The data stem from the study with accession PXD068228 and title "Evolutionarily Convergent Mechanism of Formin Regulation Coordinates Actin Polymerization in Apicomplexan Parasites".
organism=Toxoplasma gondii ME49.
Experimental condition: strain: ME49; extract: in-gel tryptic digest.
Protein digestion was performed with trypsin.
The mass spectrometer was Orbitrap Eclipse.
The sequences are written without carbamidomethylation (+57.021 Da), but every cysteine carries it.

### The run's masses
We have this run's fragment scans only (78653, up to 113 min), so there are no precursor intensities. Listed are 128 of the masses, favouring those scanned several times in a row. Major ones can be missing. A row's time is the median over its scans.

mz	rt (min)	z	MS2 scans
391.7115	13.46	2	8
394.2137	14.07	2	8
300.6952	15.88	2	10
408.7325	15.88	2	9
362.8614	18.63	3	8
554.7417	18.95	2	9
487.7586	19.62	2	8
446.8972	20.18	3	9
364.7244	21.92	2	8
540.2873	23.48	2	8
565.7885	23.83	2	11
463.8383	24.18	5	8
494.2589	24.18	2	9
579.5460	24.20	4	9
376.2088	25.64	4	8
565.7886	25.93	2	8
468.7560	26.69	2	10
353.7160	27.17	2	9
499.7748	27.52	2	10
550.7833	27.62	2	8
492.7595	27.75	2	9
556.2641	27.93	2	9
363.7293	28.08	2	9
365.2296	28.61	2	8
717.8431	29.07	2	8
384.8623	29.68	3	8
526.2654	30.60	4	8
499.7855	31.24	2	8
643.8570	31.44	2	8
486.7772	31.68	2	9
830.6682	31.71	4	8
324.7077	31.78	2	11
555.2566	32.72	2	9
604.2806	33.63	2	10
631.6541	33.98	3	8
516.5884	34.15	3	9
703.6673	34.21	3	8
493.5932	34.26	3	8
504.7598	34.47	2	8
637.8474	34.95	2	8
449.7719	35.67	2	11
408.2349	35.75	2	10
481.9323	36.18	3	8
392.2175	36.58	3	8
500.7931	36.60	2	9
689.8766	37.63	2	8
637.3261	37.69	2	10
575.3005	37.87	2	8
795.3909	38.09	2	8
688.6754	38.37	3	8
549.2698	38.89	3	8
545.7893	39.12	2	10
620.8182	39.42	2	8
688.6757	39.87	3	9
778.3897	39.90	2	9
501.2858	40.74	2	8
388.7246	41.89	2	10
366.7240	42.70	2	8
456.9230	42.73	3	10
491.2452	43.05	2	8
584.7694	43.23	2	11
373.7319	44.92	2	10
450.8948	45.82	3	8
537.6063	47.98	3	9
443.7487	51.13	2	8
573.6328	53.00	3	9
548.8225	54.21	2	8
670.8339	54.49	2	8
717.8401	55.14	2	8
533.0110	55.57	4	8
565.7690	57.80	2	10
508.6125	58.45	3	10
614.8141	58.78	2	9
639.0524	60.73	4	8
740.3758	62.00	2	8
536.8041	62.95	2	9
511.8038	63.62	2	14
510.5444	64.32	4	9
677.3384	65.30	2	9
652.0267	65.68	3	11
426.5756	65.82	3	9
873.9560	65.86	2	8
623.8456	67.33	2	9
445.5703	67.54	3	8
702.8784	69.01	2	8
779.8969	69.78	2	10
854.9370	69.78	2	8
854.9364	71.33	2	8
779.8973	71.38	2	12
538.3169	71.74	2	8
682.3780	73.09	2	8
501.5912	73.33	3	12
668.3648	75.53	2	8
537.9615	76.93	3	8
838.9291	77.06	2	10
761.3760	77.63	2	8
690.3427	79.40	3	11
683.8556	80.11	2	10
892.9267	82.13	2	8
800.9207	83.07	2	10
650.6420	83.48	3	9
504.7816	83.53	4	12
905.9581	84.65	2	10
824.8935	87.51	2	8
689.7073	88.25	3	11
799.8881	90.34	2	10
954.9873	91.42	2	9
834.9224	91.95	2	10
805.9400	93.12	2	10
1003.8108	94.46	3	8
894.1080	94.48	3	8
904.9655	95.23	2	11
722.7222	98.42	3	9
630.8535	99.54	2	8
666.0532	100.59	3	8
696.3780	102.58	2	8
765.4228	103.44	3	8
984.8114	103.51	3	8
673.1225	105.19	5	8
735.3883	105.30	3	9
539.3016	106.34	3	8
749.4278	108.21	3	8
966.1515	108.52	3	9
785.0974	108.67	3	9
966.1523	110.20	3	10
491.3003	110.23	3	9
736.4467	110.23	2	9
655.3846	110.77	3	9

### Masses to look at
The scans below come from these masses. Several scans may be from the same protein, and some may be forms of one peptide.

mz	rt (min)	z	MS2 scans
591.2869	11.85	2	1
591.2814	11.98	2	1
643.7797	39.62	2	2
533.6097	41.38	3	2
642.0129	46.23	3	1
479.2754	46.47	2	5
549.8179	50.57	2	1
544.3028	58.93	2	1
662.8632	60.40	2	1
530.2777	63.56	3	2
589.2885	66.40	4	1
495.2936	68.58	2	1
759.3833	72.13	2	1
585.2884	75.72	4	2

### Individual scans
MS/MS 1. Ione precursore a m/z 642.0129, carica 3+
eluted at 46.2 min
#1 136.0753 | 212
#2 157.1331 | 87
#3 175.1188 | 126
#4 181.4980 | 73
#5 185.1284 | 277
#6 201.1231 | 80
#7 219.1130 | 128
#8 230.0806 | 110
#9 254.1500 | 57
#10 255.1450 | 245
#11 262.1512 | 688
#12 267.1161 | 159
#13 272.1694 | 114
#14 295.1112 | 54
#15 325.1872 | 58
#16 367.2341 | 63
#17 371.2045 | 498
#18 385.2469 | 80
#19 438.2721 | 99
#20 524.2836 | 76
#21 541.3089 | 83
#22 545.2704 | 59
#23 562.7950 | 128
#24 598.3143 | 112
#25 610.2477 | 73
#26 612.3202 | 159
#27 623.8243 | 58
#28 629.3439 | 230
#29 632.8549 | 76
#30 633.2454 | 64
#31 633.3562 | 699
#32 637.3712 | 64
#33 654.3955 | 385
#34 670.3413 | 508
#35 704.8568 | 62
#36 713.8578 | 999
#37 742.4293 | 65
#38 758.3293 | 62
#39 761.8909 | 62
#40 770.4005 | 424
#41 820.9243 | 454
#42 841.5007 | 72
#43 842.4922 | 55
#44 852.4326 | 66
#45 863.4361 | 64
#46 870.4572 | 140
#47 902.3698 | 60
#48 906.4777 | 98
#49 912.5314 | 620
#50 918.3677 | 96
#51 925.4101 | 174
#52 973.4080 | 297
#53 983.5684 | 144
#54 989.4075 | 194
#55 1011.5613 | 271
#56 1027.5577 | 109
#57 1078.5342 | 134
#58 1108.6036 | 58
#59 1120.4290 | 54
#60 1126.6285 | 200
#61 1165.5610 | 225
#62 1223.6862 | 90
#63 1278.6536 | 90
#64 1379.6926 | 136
Peak labels:
m/z 175.1188: y1 +R
m/z 262.1512: y2 +S
m/z 545.2704: y5 +PAD
m/z 562.7950: y11²⁺
m/z 598.3143: y12²⁺ +A
m/z 670.3413: y14²⁺ +GS
m/z 713.8578: y15²⁺ +S
m/z 770.4005: y16²⁺ +L
m/z 820.9243: y17²⁺ +T
m/z 870.4572: y18²⁺ +V
m/z 185.1284: b2 +IA
m/z 385.2469: b4 +VT
m/z 852.4326: y8-NH3
m/z 704.8568: y15-H2O²⁺
m/z 761.8909: y16-NH3²⁺
m/z 367.2341: b4-H2O
m/z 157.1331: a2
Proposed sequence: IAVTLSGSAPSAPARPADSR
How sure: 99%
Protein: General transcription factor TFIIB (TFIIB, A0A125YL74)

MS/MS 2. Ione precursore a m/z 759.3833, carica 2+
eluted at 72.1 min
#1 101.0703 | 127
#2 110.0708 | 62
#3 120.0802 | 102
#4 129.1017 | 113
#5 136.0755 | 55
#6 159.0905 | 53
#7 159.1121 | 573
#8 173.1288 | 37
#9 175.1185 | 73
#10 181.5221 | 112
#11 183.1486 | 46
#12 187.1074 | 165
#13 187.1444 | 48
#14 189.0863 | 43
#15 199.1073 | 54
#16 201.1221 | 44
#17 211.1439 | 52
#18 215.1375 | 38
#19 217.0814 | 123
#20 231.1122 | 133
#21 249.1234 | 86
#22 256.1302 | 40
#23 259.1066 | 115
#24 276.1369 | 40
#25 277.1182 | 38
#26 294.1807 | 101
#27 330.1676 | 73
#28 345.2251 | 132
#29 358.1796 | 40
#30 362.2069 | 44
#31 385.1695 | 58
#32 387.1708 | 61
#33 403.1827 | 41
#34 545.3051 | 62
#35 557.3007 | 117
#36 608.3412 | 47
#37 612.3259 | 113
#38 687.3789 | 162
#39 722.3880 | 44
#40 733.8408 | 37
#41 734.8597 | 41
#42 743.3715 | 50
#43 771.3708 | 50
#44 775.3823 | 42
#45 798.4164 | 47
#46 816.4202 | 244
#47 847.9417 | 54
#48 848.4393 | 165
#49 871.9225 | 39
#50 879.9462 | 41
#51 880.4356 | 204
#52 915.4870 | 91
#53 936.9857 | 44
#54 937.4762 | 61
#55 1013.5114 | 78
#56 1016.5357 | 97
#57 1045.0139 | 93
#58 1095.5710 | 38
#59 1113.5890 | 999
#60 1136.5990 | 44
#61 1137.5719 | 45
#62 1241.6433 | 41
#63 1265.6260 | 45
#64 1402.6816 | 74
Peak labels:
m/z 175.1185: y1 +R
m/z 345.2251: y3 +GL
m/z 687.3789: y7
m/z 816.4202: y8 +E
m/z 915.4870: y9 +V
m/z 1016.5357: y10 +T
m/z 1113.5890: y11 +P
m/z 557.3007: y11²⁺
m/z 1241.6433: y12 +Q
m/z 277.1182: b2 +EF
m/z 798.4164: y8-H2O
m/z 1095.5710: y11-H2O
m/z 612.3259: y12-H2O²⁺
m/z 259.1066: b2-H2O
m/z 387.1708: b3-H2O
m/z 249.1234: a2
m/z 173.1288: int(TV-CO)
m/z 199.1073: int(PT)
m/z 201.1221: int(TV)
m/z 330.1676: int(TVE)
m/z 101.0703: imm(Q)
m/z 120.0802: imm(F)
Proposed sequence: EFQPTVEGGLDGLR
How sure: 99%
Protein: General transcription factor TFIIB (TFIIB, A0A125YL74)

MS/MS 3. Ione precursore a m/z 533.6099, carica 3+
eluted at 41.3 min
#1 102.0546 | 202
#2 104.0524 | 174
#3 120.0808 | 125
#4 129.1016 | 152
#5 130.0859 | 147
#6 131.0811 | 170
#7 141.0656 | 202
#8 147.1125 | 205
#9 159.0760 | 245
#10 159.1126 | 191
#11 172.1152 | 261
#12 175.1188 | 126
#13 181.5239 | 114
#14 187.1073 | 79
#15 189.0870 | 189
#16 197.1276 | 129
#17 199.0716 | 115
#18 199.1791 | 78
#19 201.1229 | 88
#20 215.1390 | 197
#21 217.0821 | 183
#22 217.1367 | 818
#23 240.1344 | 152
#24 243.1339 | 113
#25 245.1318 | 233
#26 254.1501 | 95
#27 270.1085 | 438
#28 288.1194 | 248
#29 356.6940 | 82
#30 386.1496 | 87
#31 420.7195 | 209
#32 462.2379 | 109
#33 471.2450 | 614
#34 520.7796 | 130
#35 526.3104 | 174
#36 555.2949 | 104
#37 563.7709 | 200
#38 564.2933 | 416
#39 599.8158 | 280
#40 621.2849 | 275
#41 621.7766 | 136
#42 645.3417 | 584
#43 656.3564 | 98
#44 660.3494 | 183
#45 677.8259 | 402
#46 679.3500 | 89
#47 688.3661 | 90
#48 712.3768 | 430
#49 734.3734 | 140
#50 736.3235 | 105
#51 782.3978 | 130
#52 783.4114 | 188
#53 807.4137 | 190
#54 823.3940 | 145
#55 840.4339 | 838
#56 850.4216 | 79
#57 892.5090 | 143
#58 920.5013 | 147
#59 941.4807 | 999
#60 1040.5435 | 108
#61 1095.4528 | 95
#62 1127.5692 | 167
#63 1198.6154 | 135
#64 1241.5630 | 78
Peak labels:
m/z 175.1188: y1 +R
m/z 526.3104: y4 +HTL
m/z 712.3768: y6 +GE
m/z 356.6940: y6²⁺
m/z 783.4114: y7 +A
m/z 840.4339: y8 +G
m/z 420.7195: y8²⁺
m/z 941.4807: y9 +T
m/z 471.2450: y9²⁺
m/z 1040.5435: y10 +V
m/z 520.7796: y10²⁺
m/z 1127.5692: y11 +S
m/z 564.2933: y11²⁺
m/z 1198.6154: y12 +A
m/z 599.8158: y12²⁺
m/z 656.3564: y13²⁺ +I
m/z 159.0760: b2 +AS
m/z 288.1194: b3 +E
m/z 462.2379: y9-H2O²⁺
m/z 555.2949: y11-H2O²⁺
m/z 141.0656: b2-H2O
m/z 270.1085: b3-H2O
m/z 131.0811: a2
m/z 159.1126: int(SV-CO)
m/z 187.1073: int(SV)
m/z 189.0870: int(SE-CO)
m/z 197.1276: int(TL-H2O)
m/z 199.0716: int(SE-H2O)
m/z 201.1229: int(VT)
m/z 215.1390: int(TL)
m/z 217.0821: int(SE)
m/z 243.1339: int(EI)
m/z 102.0546: imm(E)
Proposed sequence: ASEIASVTGAGEHTLR
How sure: 99%
Protein: General transcription factor TFIIB (TFIIB, A0A125YL74)

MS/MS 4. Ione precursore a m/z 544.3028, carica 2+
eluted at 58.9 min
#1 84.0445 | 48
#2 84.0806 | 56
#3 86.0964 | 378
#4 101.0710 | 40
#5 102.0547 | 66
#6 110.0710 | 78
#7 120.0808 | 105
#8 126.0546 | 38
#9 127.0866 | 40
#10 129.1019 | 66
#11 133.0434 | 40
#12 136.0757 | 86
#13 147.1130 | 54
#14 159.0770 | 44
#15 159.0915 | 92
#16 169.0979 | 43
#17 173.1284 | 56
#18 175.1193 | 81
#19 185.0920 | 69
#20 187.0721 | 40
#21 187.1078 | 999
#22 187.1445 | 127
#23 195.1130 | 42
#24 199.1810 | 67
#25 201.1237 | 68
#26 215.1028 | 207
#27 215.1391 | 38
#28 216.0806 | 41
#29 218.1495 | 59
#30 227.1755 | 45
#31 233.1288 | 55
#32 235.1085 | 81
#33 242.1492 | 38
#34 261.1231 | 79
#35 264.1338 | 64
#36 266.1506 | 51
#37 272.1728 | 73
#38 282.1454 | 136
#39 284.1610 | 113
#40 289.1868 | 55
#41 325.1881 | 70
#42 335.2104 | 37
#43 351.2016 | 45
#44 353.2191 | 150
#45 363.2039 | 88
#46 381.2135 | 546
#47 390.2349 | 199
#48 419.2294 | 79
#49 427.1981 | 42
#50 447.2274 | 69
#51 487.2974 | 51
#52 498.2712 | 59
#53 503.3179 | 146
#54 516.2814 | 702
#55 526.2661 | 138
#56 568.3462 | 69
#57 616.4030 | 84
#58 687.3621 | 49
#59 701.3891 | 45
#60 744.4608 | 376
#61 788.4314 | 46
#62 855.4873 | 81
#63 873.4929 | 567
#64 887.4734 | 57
Peak labels:
m/z 147.1130: y1 +K
m/z 218.1495: y2 +A
m/z 289.1868: y3 +A
m/z 390.2349: y4 +T
m/z 503.3179: y5 +I
m/z 616.4030: y6 +L
m/z 744.4608: y8 +GA
m/z 215.1028: b2 +DV
m/z 129.1019: y1-H2O
m/z 201.1237: y2-NH3
m/z 855.4873: y9-H2O
m/z 187.1078: a2
m/z 159.0770: int(EG-CO)
m/z 187.0721: int(EG)
m/z 187.1445: int(IT-CO)
m/z 199.1810: int(LI-CO)
m/z 215.1391: int(IT)
m/z 227.1755: int(LI)
m/z 242.1492: int(GAL)
m/z 84.0445: imm(E-H2O)
m/z 84.0806: imm(K-NH3)
m/z 86.0964: imm(L/I)
m/z 102.0547: imm(E)
Proposed sequence: DVEGALITAAK
How sure: 99%
Protein: serine C-palmitoyltransferase (TGME49_290970, A0A125YGM8)

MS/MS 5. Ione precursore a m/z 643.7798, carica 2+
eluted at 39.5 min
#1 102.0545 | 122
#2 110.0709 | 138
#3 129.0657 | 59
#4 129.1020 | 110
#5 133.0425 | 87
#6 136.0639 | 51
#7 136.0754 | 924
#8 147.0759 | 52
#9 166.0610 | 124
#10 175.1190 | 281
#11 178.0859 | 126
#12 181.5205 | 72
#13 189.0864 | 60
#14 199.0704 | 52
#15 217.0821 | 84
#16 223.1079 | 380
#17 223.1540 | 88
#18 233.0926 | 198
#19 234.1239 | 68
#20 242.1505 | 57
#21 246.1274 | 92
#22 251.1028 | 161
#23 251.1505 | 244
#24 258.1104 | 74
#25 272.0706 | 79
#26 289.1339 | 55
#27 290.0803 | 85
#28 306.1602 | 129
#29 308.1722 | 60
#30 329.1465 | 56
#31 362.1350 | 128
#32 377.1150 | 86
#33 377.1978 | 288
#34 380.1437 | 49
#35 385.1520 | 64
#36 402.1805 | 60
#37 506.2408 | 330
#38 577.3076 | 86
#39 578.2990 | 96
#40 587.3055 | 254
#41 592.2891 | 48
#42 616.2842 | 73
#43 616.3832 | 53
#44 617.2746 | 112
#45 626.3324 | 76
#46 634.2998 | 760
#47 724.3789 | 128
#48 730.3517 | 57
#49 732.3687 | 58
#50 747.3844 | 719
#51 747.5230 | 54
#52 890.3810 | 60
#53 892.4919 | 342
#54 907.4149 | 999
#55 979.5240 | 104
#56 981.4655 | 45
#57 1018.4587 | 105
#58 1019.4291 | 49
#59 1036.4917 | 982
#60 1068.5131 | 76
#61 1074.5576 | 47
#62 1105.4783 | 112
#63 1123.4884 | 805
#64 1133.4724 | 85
Peak labels:
m/z 175.1190: y1 +R
m/z 306.1602: y2 +M
m/z 377.1978: y3 +A
m/z 506.2408: y4 +E
m/z 634.2998: y5 +Q
m/z 747.3844: y6 +L
m/z 907.4149: y7 +C
m/z 1123.4884: y9 +SE
m/z 251.1028: b2 +YS
m/z 380.1437: b3 +E
m/z 289.1339: y2-NH3
m/z 616.2842: y5-H2O
m/z 617.2746: y5-NH3
m/z 730.3517: y6-NH3
m/z 890.3810: y7-NH3
m/z 1019.4291: y8-NH3
m/z 1105.4783: y9-H2O
m/z 233.0926: b2-H2O
m/z 362.1350: b3-H2O
m/z 223.1079: a2
m/z 189.0864: int(SE-CO)
m/z 199.0704: int(SE-H2O)
m/z 217.0821: int(SE)
m/z 242.1505: int(LQ)
m/z 258.1104: int(QE)
m/z 272.0706: int(EC-H2O)
m/z 290.0803: int(EC)
m/z 329.1465: int(QEA)
m/z 377.1150: int(SEC)
m/z 402.1805: int(CLQ)
m/z 102.0545: imm(E)
m/z 133.0425: imm(C(cam))
m/z 136.0754: imm(Y)
Proposed sequence: YSECLQEAMR
How sure: 99%
Protein: Cell-cycle-control protein (Translation regulation), putative (TGME49_320430, A0A125YY09)

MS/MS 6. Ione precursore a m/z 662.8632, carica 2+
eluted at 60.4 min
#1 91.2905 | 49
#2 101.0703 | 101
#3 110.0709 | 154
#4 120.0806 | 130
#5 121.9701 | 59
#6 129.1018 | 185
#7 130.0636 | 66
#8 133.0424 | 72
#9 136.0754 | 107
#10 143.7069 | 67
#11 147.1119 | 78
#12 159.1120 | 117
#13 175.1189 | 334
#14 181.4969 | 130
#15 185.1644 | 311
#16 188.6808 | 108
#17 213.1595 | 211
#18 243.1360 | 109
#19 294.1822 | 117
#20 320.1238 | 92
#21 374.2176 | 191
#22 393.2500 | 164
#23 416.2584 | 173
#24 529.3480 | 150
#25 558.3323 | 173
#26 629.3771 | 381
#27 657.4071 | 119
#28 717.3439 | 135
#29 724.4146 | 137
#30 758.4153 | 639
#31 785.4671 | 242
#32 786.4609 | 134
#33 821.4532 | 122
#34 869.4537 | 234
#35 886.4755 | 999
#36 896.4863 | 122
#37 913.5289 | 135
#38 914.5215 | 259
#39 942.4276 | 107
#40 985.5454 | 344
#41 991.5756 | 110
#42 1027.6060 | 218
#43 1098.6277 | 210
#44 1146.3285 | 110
Peak labels:
m/z 175.1189: y1 +R
m/z 374.2176: y4 +AAG
m/z 558.3323: y6 +AL
m/z 629.3771: y7 +A
m/z 758.4153: y8 +E
m/z 886.4755: y9 +Q
m/z 985.5454: y10 +V
m/z 1098.6277: y11 +L
m/z 869.4537: y9-NH3
m/z 185.1644: int(LV-CO)
m/z 213.1595: int(LV)
m/z 101.0703: imm(Q)
Proposed sequence: EPLVQEAALAAGR
How sure: 99%
Protein: serine C-palmitoyltransferase (TGME49_290970, A0A125YGM8)
Probably mixed in: GNKELTSTQIQQQLGLAR (3+), giving y5 529.3480, y6 657.4071, y7 785.4671, y8 913.5289

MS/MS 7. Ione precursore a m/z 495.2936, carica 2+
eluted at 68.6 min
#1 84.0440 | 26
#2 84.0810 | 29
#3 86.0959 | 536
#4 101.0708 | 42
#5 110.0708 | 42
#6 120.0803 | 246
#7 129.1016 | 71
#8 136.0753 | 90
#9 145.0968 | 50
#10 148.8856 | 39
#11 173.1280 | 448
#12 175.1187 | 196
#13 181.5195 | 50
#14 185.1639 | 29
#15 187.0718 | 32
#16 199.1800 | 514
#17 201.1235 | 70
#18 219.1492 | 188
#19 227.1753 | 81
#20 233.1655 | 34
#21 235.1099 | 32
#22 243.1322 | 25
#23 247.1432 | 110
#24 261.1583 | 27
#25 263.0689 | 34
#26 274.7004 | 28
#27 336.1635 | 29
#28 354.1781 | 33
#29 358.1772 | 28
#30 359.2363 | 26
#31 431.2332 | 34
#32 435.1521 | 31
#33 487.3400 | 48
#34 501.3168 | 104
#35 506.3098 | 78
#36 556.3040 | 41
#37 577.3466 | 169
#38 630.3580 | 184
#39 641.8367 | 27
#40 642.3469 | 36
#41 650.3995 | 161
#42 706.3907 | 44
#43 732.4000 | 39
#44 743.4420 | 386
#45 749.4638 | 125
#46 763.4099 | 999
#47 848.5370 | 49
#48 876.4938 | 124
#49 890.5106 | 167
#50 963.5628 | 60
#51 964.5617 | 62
Peak labels:
m/z 175.1187: y1 +R
m/z 359.2363: y3 +AL
m/z 506.3098: y4 +F
m/z 577.3466: y5 +A
m/z 706.3907: y6 +E
m/z 763.4099: y7 +G
m/z 876.4938: y8 +I
m/z 227.1753: b2 +LI
m/z 199.1800: a2
m/z 187.0718: int(GE)
m/z 84.0440: imm(E-H2O)
m/z 86.0959: imm(L/I)
m/z 120.0803: imm(F)
Proposed sequence: LIGEAFALR
How sure: 99%
Protein: General transcription factor TFIIB (TFIIB, A0A125YL74)

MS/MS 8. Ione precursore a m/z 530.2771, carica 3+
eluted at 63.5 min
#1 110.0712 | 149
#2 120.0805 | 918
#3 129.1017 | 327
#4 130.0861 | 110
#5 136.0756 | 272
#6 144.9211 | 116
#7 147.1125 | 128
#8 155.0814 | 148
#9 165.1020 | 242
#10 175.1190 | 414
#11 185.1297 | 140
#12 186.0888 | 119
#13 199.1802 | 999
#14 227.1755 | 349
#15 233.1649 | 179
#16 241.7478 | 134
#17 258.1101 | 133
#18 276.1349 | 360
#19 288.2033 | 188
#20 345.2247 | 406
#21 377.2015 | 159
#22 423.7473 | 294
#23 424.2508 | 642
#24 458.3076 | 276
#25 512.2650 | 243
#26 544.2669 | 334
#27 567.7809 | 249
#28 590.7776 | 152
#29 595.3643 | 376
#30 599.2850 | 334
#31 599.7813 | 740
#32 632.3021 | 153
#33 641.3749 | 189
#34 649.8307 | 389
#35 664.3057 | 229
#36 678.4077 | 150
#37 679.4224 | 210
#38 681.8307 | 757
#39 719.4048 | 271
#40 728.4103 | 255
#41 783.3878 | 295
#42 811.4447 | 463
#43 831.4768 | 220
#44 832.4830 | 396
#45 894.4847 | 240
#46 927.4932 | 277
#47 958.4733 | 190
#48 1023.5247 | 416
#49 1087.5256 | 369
Peak labels:
m/z 175.1190: y1 +R
m/z 288.2033: y2 +L
m/z 345.2247: y3 +G
m/z 458.3076: y4 +L
m/z 595.3643: y5 +H
m/z 811.4447: y7 +SE
m/z 958.4733: y8 +M(+15.99)
m/z 1087.5256: y9 +E
m/z 544.2669: y9²⁺
m/z 681.8307: y11²⁺ +FQ
m/z 227.1755: b2 +IL
m/z 894.4847: y8-CH4SO
m/z 1023.5247: y9-CH4SO
m/z 512.2650: y9-CH4SO²⁺
m/z 599.2850: y10-H2O²⁺
m/z 599.7813: y10-NH3²⁺
m/z 649.8307: y11-CH4SO²⁺
m/z 199.1802: a2
m/z 258.1101: int(QE)
m/z 276.1349: int(FQ)
m/z 110.0712: imm(H)
m/z 120.0805: imm(F)
Proposed sequence: ILFQEM(+15.99)SEHLGLR
How sure: 99%
Protein: Cell-cycle-control protein (Translation regulation), putative (TGME49_320430, A0A125YY09)

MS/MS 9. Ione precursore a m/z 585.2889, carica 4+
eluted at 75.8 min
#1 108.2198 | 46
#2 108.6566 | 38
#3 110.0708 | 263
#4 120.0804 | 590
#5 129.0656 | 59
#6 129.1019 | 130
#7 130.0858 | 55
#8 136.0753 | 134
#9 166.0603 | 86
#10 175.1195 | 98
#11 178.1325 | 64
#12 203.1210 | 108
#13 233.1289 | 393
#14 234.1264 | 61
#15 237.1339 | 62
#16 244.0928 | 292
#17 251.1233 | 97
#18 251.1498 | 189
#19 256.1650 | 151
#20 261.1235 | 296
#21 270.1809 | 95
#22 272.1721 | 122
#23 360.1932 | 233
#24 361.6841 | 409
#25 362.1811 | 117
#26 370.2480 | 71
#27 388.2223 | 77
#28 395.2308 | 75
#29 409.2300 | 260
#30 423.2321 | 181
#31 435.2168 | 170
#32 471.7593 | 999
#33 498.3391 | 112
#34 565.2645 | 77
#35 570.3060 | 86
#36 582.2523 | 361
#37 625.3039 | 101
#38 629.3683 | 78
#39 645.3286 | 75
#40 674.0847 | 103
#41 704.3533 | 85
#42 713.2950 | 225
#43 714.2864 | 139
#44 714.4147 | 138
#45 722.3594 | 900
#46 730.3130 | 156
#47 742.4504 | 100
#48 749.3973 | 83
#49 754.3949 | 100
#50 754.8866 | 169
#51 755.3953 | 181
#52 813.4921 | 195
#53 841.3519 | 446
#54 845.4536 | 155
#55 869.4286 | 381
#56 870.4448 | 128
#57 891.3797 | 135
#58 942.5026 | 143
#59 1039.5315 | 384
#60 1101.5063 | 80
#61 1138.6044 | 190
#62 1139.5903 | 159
Peak labels:
m/z 175.1195: y1 +R
m/z 272.1721: y2 +P
m/z 409.2300: y3 +H
m/z 625.3039: y5 +TD
m/z 722.3594: y6 +P
m/z 361.6841: y6²⁺
m/z 869.4286: y7 +F
m/z 435.2168: y7²⁺
m/z 1039.5315: y9 +GL
m/z 1138.6044: y10 +V
m/z 749.3973: y13²⁺ +PYV
m/z 251.1498: b2 +IH
m/z 582.2523: b5 +SED
m/z 713.2950: b6 +M
m/z 841.3519: b7 +Q
m/z 704.3533: y6-H2O
m/z 233.1289: int(PY-CO)
m/z 256.1650: int(VVG)
m/z 261.1235: int(PY)
m/z 270.1809: int(VGL)
m/z 360.1932: int(PYV)
m/z 629.3683: int(PYVVGL)
m/z 110.0708: imm(H)
m/z 120.0804: imm(F)
m/z 136.0753: imm(Y)
Proposed sequence: IHSEDMQPYVVGLFPTDHPR
How sure: 99%
Protein: Cell-cycle-control protein (Translation regulation), putative (TGME49_320430, A0A125YY09)

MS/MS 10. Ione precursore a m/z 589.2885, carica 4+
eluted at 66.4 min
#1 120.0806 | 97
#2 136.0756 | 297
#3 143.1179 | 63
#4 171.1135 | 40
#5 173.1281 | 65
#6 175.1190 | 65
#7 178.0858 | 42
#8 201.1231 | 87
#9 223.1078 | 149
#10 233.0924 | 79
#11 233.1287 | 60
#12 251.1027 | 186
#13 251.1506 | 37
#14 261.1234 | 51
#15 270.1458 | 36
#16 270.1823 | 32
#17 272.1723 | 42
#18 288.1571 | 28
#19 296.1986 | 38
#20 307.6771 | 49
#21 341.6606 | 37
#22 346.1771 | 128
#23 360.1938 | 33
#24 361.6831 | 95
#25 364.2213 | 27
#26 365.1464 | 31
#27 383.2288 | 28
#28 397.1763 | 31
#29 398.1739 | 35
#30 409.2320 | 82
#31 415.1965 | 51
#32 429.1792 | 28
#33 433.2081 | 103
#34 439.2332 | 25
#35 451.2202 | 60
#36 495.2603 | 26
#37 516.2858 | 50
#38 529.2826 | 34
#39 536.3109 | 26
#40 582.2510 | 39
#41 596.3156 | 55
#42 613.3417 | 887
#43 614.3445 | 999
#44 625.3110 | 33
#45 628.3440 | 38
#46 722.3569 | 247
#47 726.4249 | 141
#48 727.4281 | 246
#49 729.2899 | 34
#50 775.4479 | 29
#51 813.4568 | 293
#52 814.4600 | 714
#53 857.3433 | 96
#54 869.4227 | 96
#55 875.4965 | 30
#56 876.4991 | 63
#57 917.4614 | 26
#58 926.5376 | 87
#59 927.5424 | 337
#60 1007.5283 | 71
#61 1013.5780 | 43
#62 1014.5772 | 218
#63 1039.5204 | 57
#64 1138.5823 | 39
Compared with scan 9, this peptide measures about 16.00 Da heavier. The peaks in common include scan 9's y2, y3, y5, y6, y6²⁺, y7, y9 and y10. Moved by the same mass: scan 9's b6 to 729.2899, b7 to 857.3433.
Peak labels:
m/z 175.1190: y1 +R
m/z 272.1723: y2 +P
m/z 409.2320: y3 +H
m/z 625.3110: y5 +TD
m/z 722.3569: y6 +P
m/z 361.6831: y6²⁺
m/z 869.4227: y7 +F
m/z 1039.5204: y9 +GL
m/z 1138.5823: y10 +V
m/z 251.1506: b2 +IH
m/z 582.2510: b5 +SED
m/z 729.2899: b6 +M(+15.99)
m/z 365.1464: b6²⁺
m/z 857.3433: b7 +Q
m/z 429.1792: b7²⁺
m/z 120.0806: imm(F)
m/z 136.0756: imm(Y)
Proposed sequence: IHSEDM(+15.99)QPYVVGLFPTDHPR
How sure: 99%
Protein: Cell-cycle-control protein (Translation regulation), putative (TGME49_320430, A0A125YY09)
Probably mixed in: YSLSLPNNIR (2+), giving b2 251.1027, b4 451.2202, y4 516.2858, y5 613.3417, y6 726.4249, y7 813.4568, y8 926.5376, y9 1013.5780

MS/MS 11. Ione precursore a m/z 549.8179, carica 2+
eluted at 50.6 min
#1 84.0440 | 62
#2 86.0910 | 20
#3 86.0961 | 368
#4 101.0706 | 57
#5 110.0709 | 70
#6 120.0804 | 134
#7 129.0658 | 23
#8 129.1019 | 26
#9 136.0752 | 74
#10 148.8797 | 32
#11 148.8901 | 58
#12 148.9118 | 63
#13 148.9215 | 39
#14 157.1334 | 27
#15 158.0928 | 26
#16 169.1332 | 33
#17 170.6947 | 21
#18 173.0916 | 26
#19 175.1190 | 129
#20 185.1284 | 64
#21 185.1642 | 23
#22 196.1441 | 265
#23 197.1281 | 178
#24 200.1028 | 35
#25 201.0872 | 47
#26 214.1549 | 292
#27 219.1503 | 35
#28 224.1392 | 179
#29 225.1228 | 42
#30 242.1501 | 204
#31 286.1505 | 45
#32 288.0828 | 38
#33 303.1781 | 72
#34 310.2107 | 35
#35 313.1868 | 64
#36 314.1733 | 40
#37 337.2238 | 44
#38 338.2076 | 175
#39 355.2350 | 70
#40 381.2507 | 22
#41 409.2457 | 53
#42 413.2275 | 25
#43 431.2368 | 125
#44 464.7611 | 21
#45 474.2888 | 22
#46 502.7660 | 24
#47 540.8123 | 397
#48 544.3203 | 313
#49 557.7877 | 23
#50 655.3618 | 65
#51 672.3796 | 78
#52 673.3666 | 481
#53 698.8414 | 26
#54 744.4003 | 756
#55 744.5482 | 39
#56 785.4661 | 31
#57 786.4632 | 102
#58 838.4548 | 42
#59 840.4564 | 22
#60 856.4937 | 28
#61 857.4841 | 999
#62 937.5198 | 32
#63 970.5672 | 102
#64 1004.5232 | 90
Peak labels:
m/z 175.1190: y1 +R
m/z 303.1781: y2 +Q
m/z 431.2368: y3 +Q
m/z 544.3203: y4 +L
m/z 673.3666: y5 +E
m/z 744.4003: y6 +A
m/z 857.4841: y7 +L
m/z 970.5672: y8 +L
m/z 242.1501: b2 +QL
m/z 355.2350: b3 +L
m/z 158.0928: y1-NH3
m/z 286.1505: y2-NH3
m/z 413.2275: y3-H2O
m/z 840.4564: y7-NH3
m/z 224.1392: b2-H2O
m/z 225.1228: b2-NH3
m/z 337.2238: b3-H2O
m/z 338.2076: b3-NH3
m/z 409.2457: b4-NH3
m/z 101.0706: a1
m/z 214.1549: a2
m/z 540.8123: precursor-H2O²⁺
m/z 157.1334: int(LA-CO)
m/z 173.0916: int(AE-CO)
m/z 185.1284: int(LA)
m/z 201.0872: int(AE)
m/z 314.1733: int(LAE)
m/z 84.0440: imm(E-H2O)
m/z 86.0961: imm(L/I)
Proposed sequence: QLLAELQQR
How sure: 99%
Protein: Cell-cycle-control protein (Translation regulation), putative (TGME49_320430, A0A125YY09)

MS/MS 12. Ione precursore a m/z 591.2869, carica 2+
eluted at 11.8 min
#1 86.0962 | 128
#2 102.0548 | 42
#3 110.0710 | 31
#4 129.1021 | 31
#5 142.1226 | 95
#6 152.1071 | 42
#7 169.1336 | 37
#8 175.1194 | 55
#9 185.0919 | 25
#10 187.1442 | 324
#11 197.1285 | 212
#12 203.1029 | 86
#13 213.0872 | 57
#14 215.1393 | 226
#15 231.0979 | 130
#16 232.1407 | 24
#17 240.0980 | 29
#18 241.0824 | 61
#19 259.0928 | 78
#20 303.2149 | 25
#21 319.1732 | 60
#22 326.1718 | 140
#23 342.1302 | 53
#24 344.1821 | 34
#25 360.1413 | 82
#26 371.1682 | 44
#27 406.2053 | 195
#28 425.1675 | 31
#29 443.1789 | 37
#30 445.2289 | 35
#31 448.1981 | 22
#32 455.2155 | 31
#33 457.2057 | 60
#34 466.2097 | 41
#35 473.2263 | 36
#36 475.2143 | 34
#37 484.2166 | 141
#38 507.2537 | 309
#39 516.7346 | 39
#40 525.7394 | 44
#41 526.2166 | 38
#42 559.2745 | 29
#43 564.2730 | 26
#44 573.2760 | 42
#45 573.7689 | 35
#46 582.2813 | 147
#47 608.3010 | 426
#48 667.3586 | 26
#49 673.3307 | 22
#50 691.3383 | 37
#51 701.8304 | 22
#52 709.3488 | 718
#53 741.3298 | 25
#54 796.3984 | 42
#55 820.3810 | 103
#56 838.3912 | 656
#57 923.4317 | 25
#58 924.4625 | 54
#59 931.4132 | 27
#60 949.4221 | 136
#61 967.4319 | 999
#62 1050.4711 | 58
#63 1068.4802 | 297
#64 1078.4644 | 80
Peak labels:
m/z 175.1194: y1 +R
m/z 232.1407: y2 +G
m/z 319.1732: y3 +S
m/z 406.2053: y4 +S
m/z 507.2537: y5 +T
m/z 608.3010: y6 +T
m/z 709.3488: y7 +T
m/z 838.3912: y8 +E
m/z 967.4319: y9 +E
m/z 484.2166: y9²⁺
m/z 1068.4802: y10 +T
m/z 215.1393: b2 +LT
m/z 344.1821: b3 +E
m/z 473.2263: b4 +E
m/z 691.3383: y7-H2O
m/z 820.3810: y8-H2O
m/z 949.4221: y9-H2O
m/z 475.2143: y9-H2O²⁺
m/z 1050.4711: y10-H2O
m/z 525.7394: y10-H2O²⁺
m/z 197.1285: b2-H2O
m/z 326.1718: b3-H2O
m/z 455.2155: b4-H2O
m/z 187.1442: a2
m/z 445.2289: a4
m/z 582.2813: precursor-H2O²⁺
m/z 185.0919: int(TT-H2O)
m/z 203.1029: int(TT)
m/z 213.0872: int(TE-H2O)
m/z 231.0979: int(TE)
m/z 241.0824: int(EE-H2O)
m/z 259.0928: int(EE)
m/z 342.1302: int(TEE-H2O)
m/z 360.1413: int(TEE)
m/z 86.0962: imm(L/I)
m/z 102.0548: imm(E)
Proposed sequence: LTEETTTSSGR
How sure: 99%
Protein: Cell-cycle-control protein (Translation regulation), putative (TGME49_320430, A0A125YY09)

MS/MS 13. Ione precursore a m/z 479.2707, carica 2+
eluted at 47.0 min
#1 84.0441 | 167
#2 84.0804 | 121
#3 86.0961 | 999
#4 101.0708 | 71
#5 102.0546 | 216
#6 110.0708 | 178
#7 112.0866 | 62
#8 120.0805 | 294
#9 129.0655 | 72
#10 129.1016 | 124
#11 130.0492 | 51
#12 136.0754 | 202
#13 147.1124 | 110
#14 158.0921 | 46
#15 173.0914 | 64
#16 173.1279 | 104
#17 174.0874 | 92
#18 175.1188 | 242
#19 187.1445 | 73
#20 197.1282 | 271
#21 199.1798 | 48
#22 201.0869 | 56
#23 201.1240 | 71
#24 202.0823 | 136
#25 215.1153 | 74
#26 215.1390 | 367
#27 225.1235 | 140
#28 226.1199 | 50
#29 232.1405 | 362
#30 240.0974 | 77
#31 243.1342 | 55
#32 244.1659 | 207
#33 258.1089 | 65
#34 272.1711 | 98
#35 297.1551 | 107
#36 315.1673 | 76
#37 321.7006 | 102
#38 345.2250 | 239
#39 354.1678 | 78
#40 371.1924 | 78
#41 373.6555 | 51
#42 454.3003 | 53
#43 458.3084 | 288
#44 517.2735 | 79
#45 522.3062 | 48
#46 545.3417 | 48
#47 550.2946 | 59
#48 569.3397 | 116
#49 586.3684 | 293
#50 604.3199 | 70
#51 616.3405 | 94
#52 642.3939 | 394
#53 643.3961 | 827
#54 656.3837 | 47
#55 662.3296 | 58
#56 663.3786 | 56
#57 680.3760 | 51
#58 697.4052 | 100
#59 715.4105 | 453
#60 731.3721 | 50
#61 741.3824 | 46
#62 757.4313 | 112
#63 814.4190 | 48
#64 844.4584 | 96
Peak labels:
m/z 175.1188: y1 +R
m/z 232.1405: y2 +G
m/z 345.2250: y3 +I
m/z 458.3084: y4 +I
m/z 586.3684: y5 +Q
m/z 715.4105: y6 +E
m/z 243.1342: b2 +EL
m/z 158.0921: y1-NH3
m/z 215.1153: y2-NH3
m/z 569.3397: y5-NH3
m/z 697.4052: y6-H2O
m/z 225.1235: b2-H2O
m/z 354.1678: b3-H2O
m/z 102.0546: a1
m/z 215.1390: a2
m/z 240.0974: int(EQ-H2O)
m/z 258.1089: int(EQ)
m/z 371.1924: int(LEQ)
m/z 84.0441: imm(E-H2O)
m/z 86.0961: imm(L/I)
m/z 101.0708: imm(Q)
m/z 112.0866: imm(R-NH3)
Proposed sequence: ELEQIIGR
How sure: 99%
Protein: serine C-palmitoyltransferase (TGME49_290970, A0A125YGM8)
Probably mixed in: ISTAMPIPK (2+), giving y1 147.1124, b2 201.1240, y2 244.1659, y4 454.3003, y6 656.3837, y7 757.4313, y8 844.4584

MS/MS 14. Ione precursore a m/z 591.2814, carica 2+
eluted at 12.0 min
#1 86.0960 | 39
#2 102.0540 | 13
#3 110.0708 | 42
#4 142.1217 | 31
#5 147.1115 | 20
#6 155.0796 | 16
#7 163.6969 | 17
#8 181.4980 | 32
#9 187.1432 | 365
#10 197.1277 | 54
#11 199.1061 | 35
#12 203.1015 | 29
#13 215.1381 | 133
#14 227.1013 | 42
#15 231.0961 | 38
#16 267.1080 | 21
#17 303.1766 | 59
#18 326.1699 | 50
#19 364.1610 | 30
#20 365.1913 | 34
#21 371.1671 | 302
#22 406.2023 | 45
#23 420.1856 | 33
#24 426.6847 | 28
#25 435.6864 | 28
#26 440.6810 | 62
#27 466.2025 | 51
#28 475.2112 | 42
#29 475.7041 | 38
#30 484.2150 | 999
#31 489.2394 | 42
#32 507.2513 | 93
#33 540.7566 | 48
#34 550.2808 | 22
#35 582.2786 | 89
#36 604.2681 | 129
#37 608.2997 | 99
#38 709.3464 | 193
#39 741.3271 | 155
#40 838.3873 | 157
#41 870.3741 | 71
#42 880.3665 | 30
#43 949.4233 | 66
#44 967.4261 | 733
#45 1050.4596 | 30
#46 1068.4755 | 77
The same precursor as scan 12 and at about the same time. Recurring here: that scan's y4, y5, y6, y7, y8, y9, y9²⁺ and y10.
Peak labels:
m/z 406.2023: y4
m/z 507.2513: y5 +T
m/z 608.2997: y6 +T
m/z 709.3464: y7 +T
m/z 838.3873: y8 +E
m/z 967.4261: y9 +E
m/z 484.2150: y9²⁺
m/z 1068.4755: y10 +T
m/z 215.1381: b2 +LT
m/z 489.2394: y5-H2O
m/z 949.4233: y9-H2O
m/z 475.2112: y9-H2O²⁺
m/z 475.7041: y9-NH3²⁺
m/z 1050.4596: y10-H2O
m/z 197.1277: b2-H2O
m/z 326.1699: b3-H2O
m/z 187.1432: a2
m/z 582.2786: precursor-H2O²⁺
m/z 203.1015: int(TT)
m/z 231.0961: int(TE)
m/z 86.0960: imm(L/I)
m/z 102.0540: imm(E)
Proposed sequence: LTEETTTSSGR
How sure: 90%
Lower-ranked matches: TLPEHDADRQ [5%]
Protein: Cell-cycle-control protein (Translation regulation), putative (TGME49_320430, A0A125YY09)

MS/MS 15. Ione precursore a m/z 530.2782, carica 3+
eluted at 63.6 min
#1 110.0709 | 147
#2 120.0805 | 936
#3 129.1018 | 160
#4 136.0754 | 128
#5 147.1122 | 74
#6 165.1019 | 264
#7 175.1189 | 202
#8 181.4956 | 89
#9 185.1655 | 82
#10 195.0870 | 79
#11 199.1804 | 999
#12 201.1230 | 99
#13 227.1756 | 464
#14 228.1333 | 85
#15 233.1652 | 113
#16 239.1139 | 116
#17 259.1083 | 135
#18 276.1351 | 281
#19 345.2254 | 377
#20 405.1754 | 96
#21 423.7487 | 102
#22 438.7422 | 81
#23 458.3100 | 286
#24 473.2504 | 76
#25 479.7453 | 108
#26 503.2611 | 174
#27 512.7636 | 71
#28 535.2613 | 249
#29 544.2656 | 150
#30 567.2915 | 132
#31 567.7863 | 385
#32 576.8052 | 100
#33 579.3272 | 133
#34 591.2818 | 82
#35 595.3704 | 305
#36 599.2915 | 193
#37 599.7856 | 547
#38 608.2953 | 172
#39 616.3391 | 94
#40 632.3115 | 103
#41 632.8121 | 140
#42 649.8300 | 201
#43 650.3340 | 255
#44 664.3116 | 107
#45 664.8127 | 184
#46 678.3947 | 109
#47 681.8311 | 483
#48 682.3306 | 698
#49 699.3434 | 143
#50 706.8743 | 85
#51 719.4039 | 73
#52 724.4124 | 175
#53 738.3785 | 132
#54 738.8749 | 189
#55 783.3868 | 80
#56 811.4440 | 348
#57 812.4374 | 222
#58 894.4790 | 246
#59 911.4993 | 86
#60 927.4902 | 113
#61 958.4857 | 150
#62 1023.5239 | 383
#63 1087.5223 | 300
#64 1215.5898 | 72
The same precursor as scan 8 and at about the same time. Shared peaks include that scan's y3, y4, y5, y7, y8, y9, y9²⁺ and y11²⁺.
Peak labels:
m/z 175.1189: y1 +R
m/z 345.2254: y3 +GL
m/z 458.3100: y4 +L
m/z 595.3704: y5 +H
m/z 724.4124: y6 +E
m/z 811.4440: y7 +S
m/z 958.4857: y8 +M(+15.99)
m/z 479.7453: y8²⁺
m/z 1087.5223: y9 +E
m/z 544.2656: y9²⁺
m/z 1215.5898: y10 +Q
m/z 608.2953: y10²⁺
m/z 681.8311: y11²⁺ +F
m/z 738.3785: y12²⁺ +L
m/z 227.1756: b2 +IL
m/z 894.4790: y8-CH4SO
m/z 1023.5239: y9-CH4SO
m/z 535.2613: y9-H2O²⁺
m/z 599.2915: y10-H2O²⁺
m/z 599.7856: y10-NH3²⁺
m/z 649.8300: y11-CH4SO²⁺
m/z 699.3434: b12-NH3²⁺
m/z 199.1804: a2
m/z 276.1351: int(FQ)
m/z 405.1754: int(FQE)
m/z 110.0709: imm(H)
m/z 120.0805: imm(F)
m/z 650.3340: y11-CH4SO²⁺ 13C
m/z 682.3306: y11²⁺ 13C
m/z 738.8749: y12²⁺ 13C
Proposed sequence: ILFQEM(+15.99)SEHLGLR
How sure: 99%
Protein: Cell-cycle-control protein (Translation regulation), putative (TGME49_320430, A0A125YY09)

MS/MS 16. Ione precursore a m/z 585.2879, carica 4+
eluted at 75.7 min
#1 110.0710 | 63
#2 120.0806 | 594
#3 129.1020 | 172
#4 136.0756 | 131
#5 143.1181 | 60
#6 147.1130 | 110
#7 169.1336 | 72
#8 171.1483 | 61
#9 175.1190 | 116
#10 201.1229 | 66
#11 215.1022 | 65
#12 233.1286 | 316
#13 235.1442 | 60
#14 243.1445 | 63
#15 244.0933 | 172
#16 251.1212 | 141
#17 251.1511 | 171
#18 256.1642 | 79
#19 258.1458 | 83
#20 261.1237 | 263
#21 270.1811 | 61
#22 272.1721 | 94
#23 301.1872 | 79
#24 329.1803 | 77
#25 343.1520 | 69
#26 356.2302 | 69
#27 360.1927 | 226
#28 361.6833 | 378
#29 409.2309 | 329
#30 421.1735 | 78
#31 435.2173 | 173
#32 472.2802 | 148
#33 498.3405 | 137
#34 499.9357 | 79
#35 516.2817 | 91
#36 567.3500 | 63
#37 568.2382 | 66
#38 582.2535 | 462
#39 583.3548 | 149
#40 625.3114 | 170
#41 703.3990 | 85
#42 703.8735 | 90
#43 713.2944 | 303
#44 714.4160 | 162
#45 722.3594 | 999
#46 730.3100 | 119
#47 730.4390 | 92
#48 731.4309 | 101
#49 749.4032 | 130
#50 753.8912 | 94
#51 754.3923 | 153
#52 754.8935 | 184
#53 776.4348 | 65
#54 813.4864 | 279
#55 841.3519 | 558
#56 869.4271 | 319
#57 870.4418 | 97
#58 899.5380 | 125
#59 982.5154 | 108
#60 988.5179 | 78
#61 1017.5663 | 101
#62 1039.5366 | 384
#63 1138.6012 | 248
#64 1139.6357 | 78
Same precursor as scan 9 and at about the same time. The peaks in common include scan 9's y5, y6, y6²⁺, y7, y7²⁺, y9, y10 and y13²⁺.
Peak labels:
m/z 175.1190: y1 +R
m/z 272.1721: y2 +P
m/z 409.2309: y3 +H
m/z 625.3114: y5 +TD
m/z 722.3594: y6 +P
m/z 361.6833: y6²⁺
m/z 869.4271: y7 +F
m/z 435.2173: y7²⁺
m/z 982.5154: y8 +L
m/z 1039.5366: y9 +G
m/z 1138.6012: y10 +V
m/z 749.4032: y13²⁺ +PYV
m/z 499.9357: y13³⁺
m/z 251.1511: b2 +IH
m/z 582.2535: b5 +SED
m/z 713.2944: b6 +M
m/z 841.3519: b7 +Q
m/z 870.4418: y15-NH3²⁺
m/z 233.1286: int(PY-CO)
m/z 256.1642: int(VVG)
m/z 261.1237: int(PY)
m/z 270.1811: int(VGL)
m/z 360.1927: int(PYV)
m/z 516.2817: int(PYVVG)
m/z 110.0710: imm(H)
m/z 120.0806: imm(F)
m/z 136.0756: imm(Y)
Proposed sequence: IHSEDMQPYVVGLFPTDHPR
How sure: 99%
Protein: Cell-cycle-control protein (Translation regulation), putative (TGME49_320430, A0A125YY09)

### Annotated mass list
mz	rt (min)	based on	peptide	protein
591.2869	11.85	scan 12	LTEETTTSSGR	Cell-cycle-control protein (Translation regulation), putative (A0A125YY09)
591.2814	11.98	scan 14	LTEETTTSSGR	Cell-cycle-control protein (Translation regulation), putative (A0A125YY09)
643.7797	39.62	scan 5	YSECLQEAMR	Cell-cycle-control protein (Translation regulation), putative (A0A125YY09)
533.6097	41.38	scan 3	ASEIASVTGAGEHTLR	TFIIB
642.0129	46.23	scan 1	IAVTLSGSAPSAPARPADSR	TFIIB
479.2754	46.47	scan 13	ELEQIIGR	serine C-palmitoyltransferase (A0A125YGM8)
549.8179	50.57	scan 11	QLLAELQQR	Cell-cycle-control protein (Translation regulation), putative (A0A125YY09)
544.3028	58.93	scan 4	DVEGALITAAK	serine C-palmitoyltransferase (A0A125YGM8)
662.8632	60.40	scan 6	EPLVQEAALAAGR	serine C-palmitoyltransferase (A0A125YGM8)
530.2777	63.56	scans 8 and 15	ILFQEM(+15.99)SEHLGLR	Cell-cycle-control protein (Translation regulation), putative (A0A125YY09)
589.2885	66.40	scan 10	IHSEDM(+15.99)QPYVVGLFPTDHPR	Cell-cycle-control protein (Translation regulation), putative (A0A125YY09)
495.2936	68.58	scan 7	LIGEAFALR	TFIIB
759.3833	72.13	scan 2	EFQPTVEGGLDGLR	TFIIB
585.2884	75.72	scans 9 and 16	IHSEDMQPYVVGLFPTDHPR	Cell-cycle-control protein (Translation regulation), putative (A0A125YY09)

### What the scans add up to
- Scans 1, 2, 3 and 7: 4 peptides of General transcription factor TFIIB (TFIIB, A0A125YL74). These scans cover residues 9-28, 241-249, 398-413 and 430-443 of its 458 residues.
- Scans 4, 6 and 13: 3 peptides of serine C-palmitoyltransferase (TGME49_290970, A0A125YGM8). These scans cover residues 79-89, 215-227 and 248-255 of its 577 residues.
- Scans 5, 8, 9, 10, 11, 12, 14, 15 and 16: 5 peptides of Cell-cycle-control protein (Translation regulation), putative (TGME49_320430, A0A125YY09). These scans cover residues 952-961, 1001-1011, 1016-1028, 1034-1053 and 1076-1084 of its 1129 residues.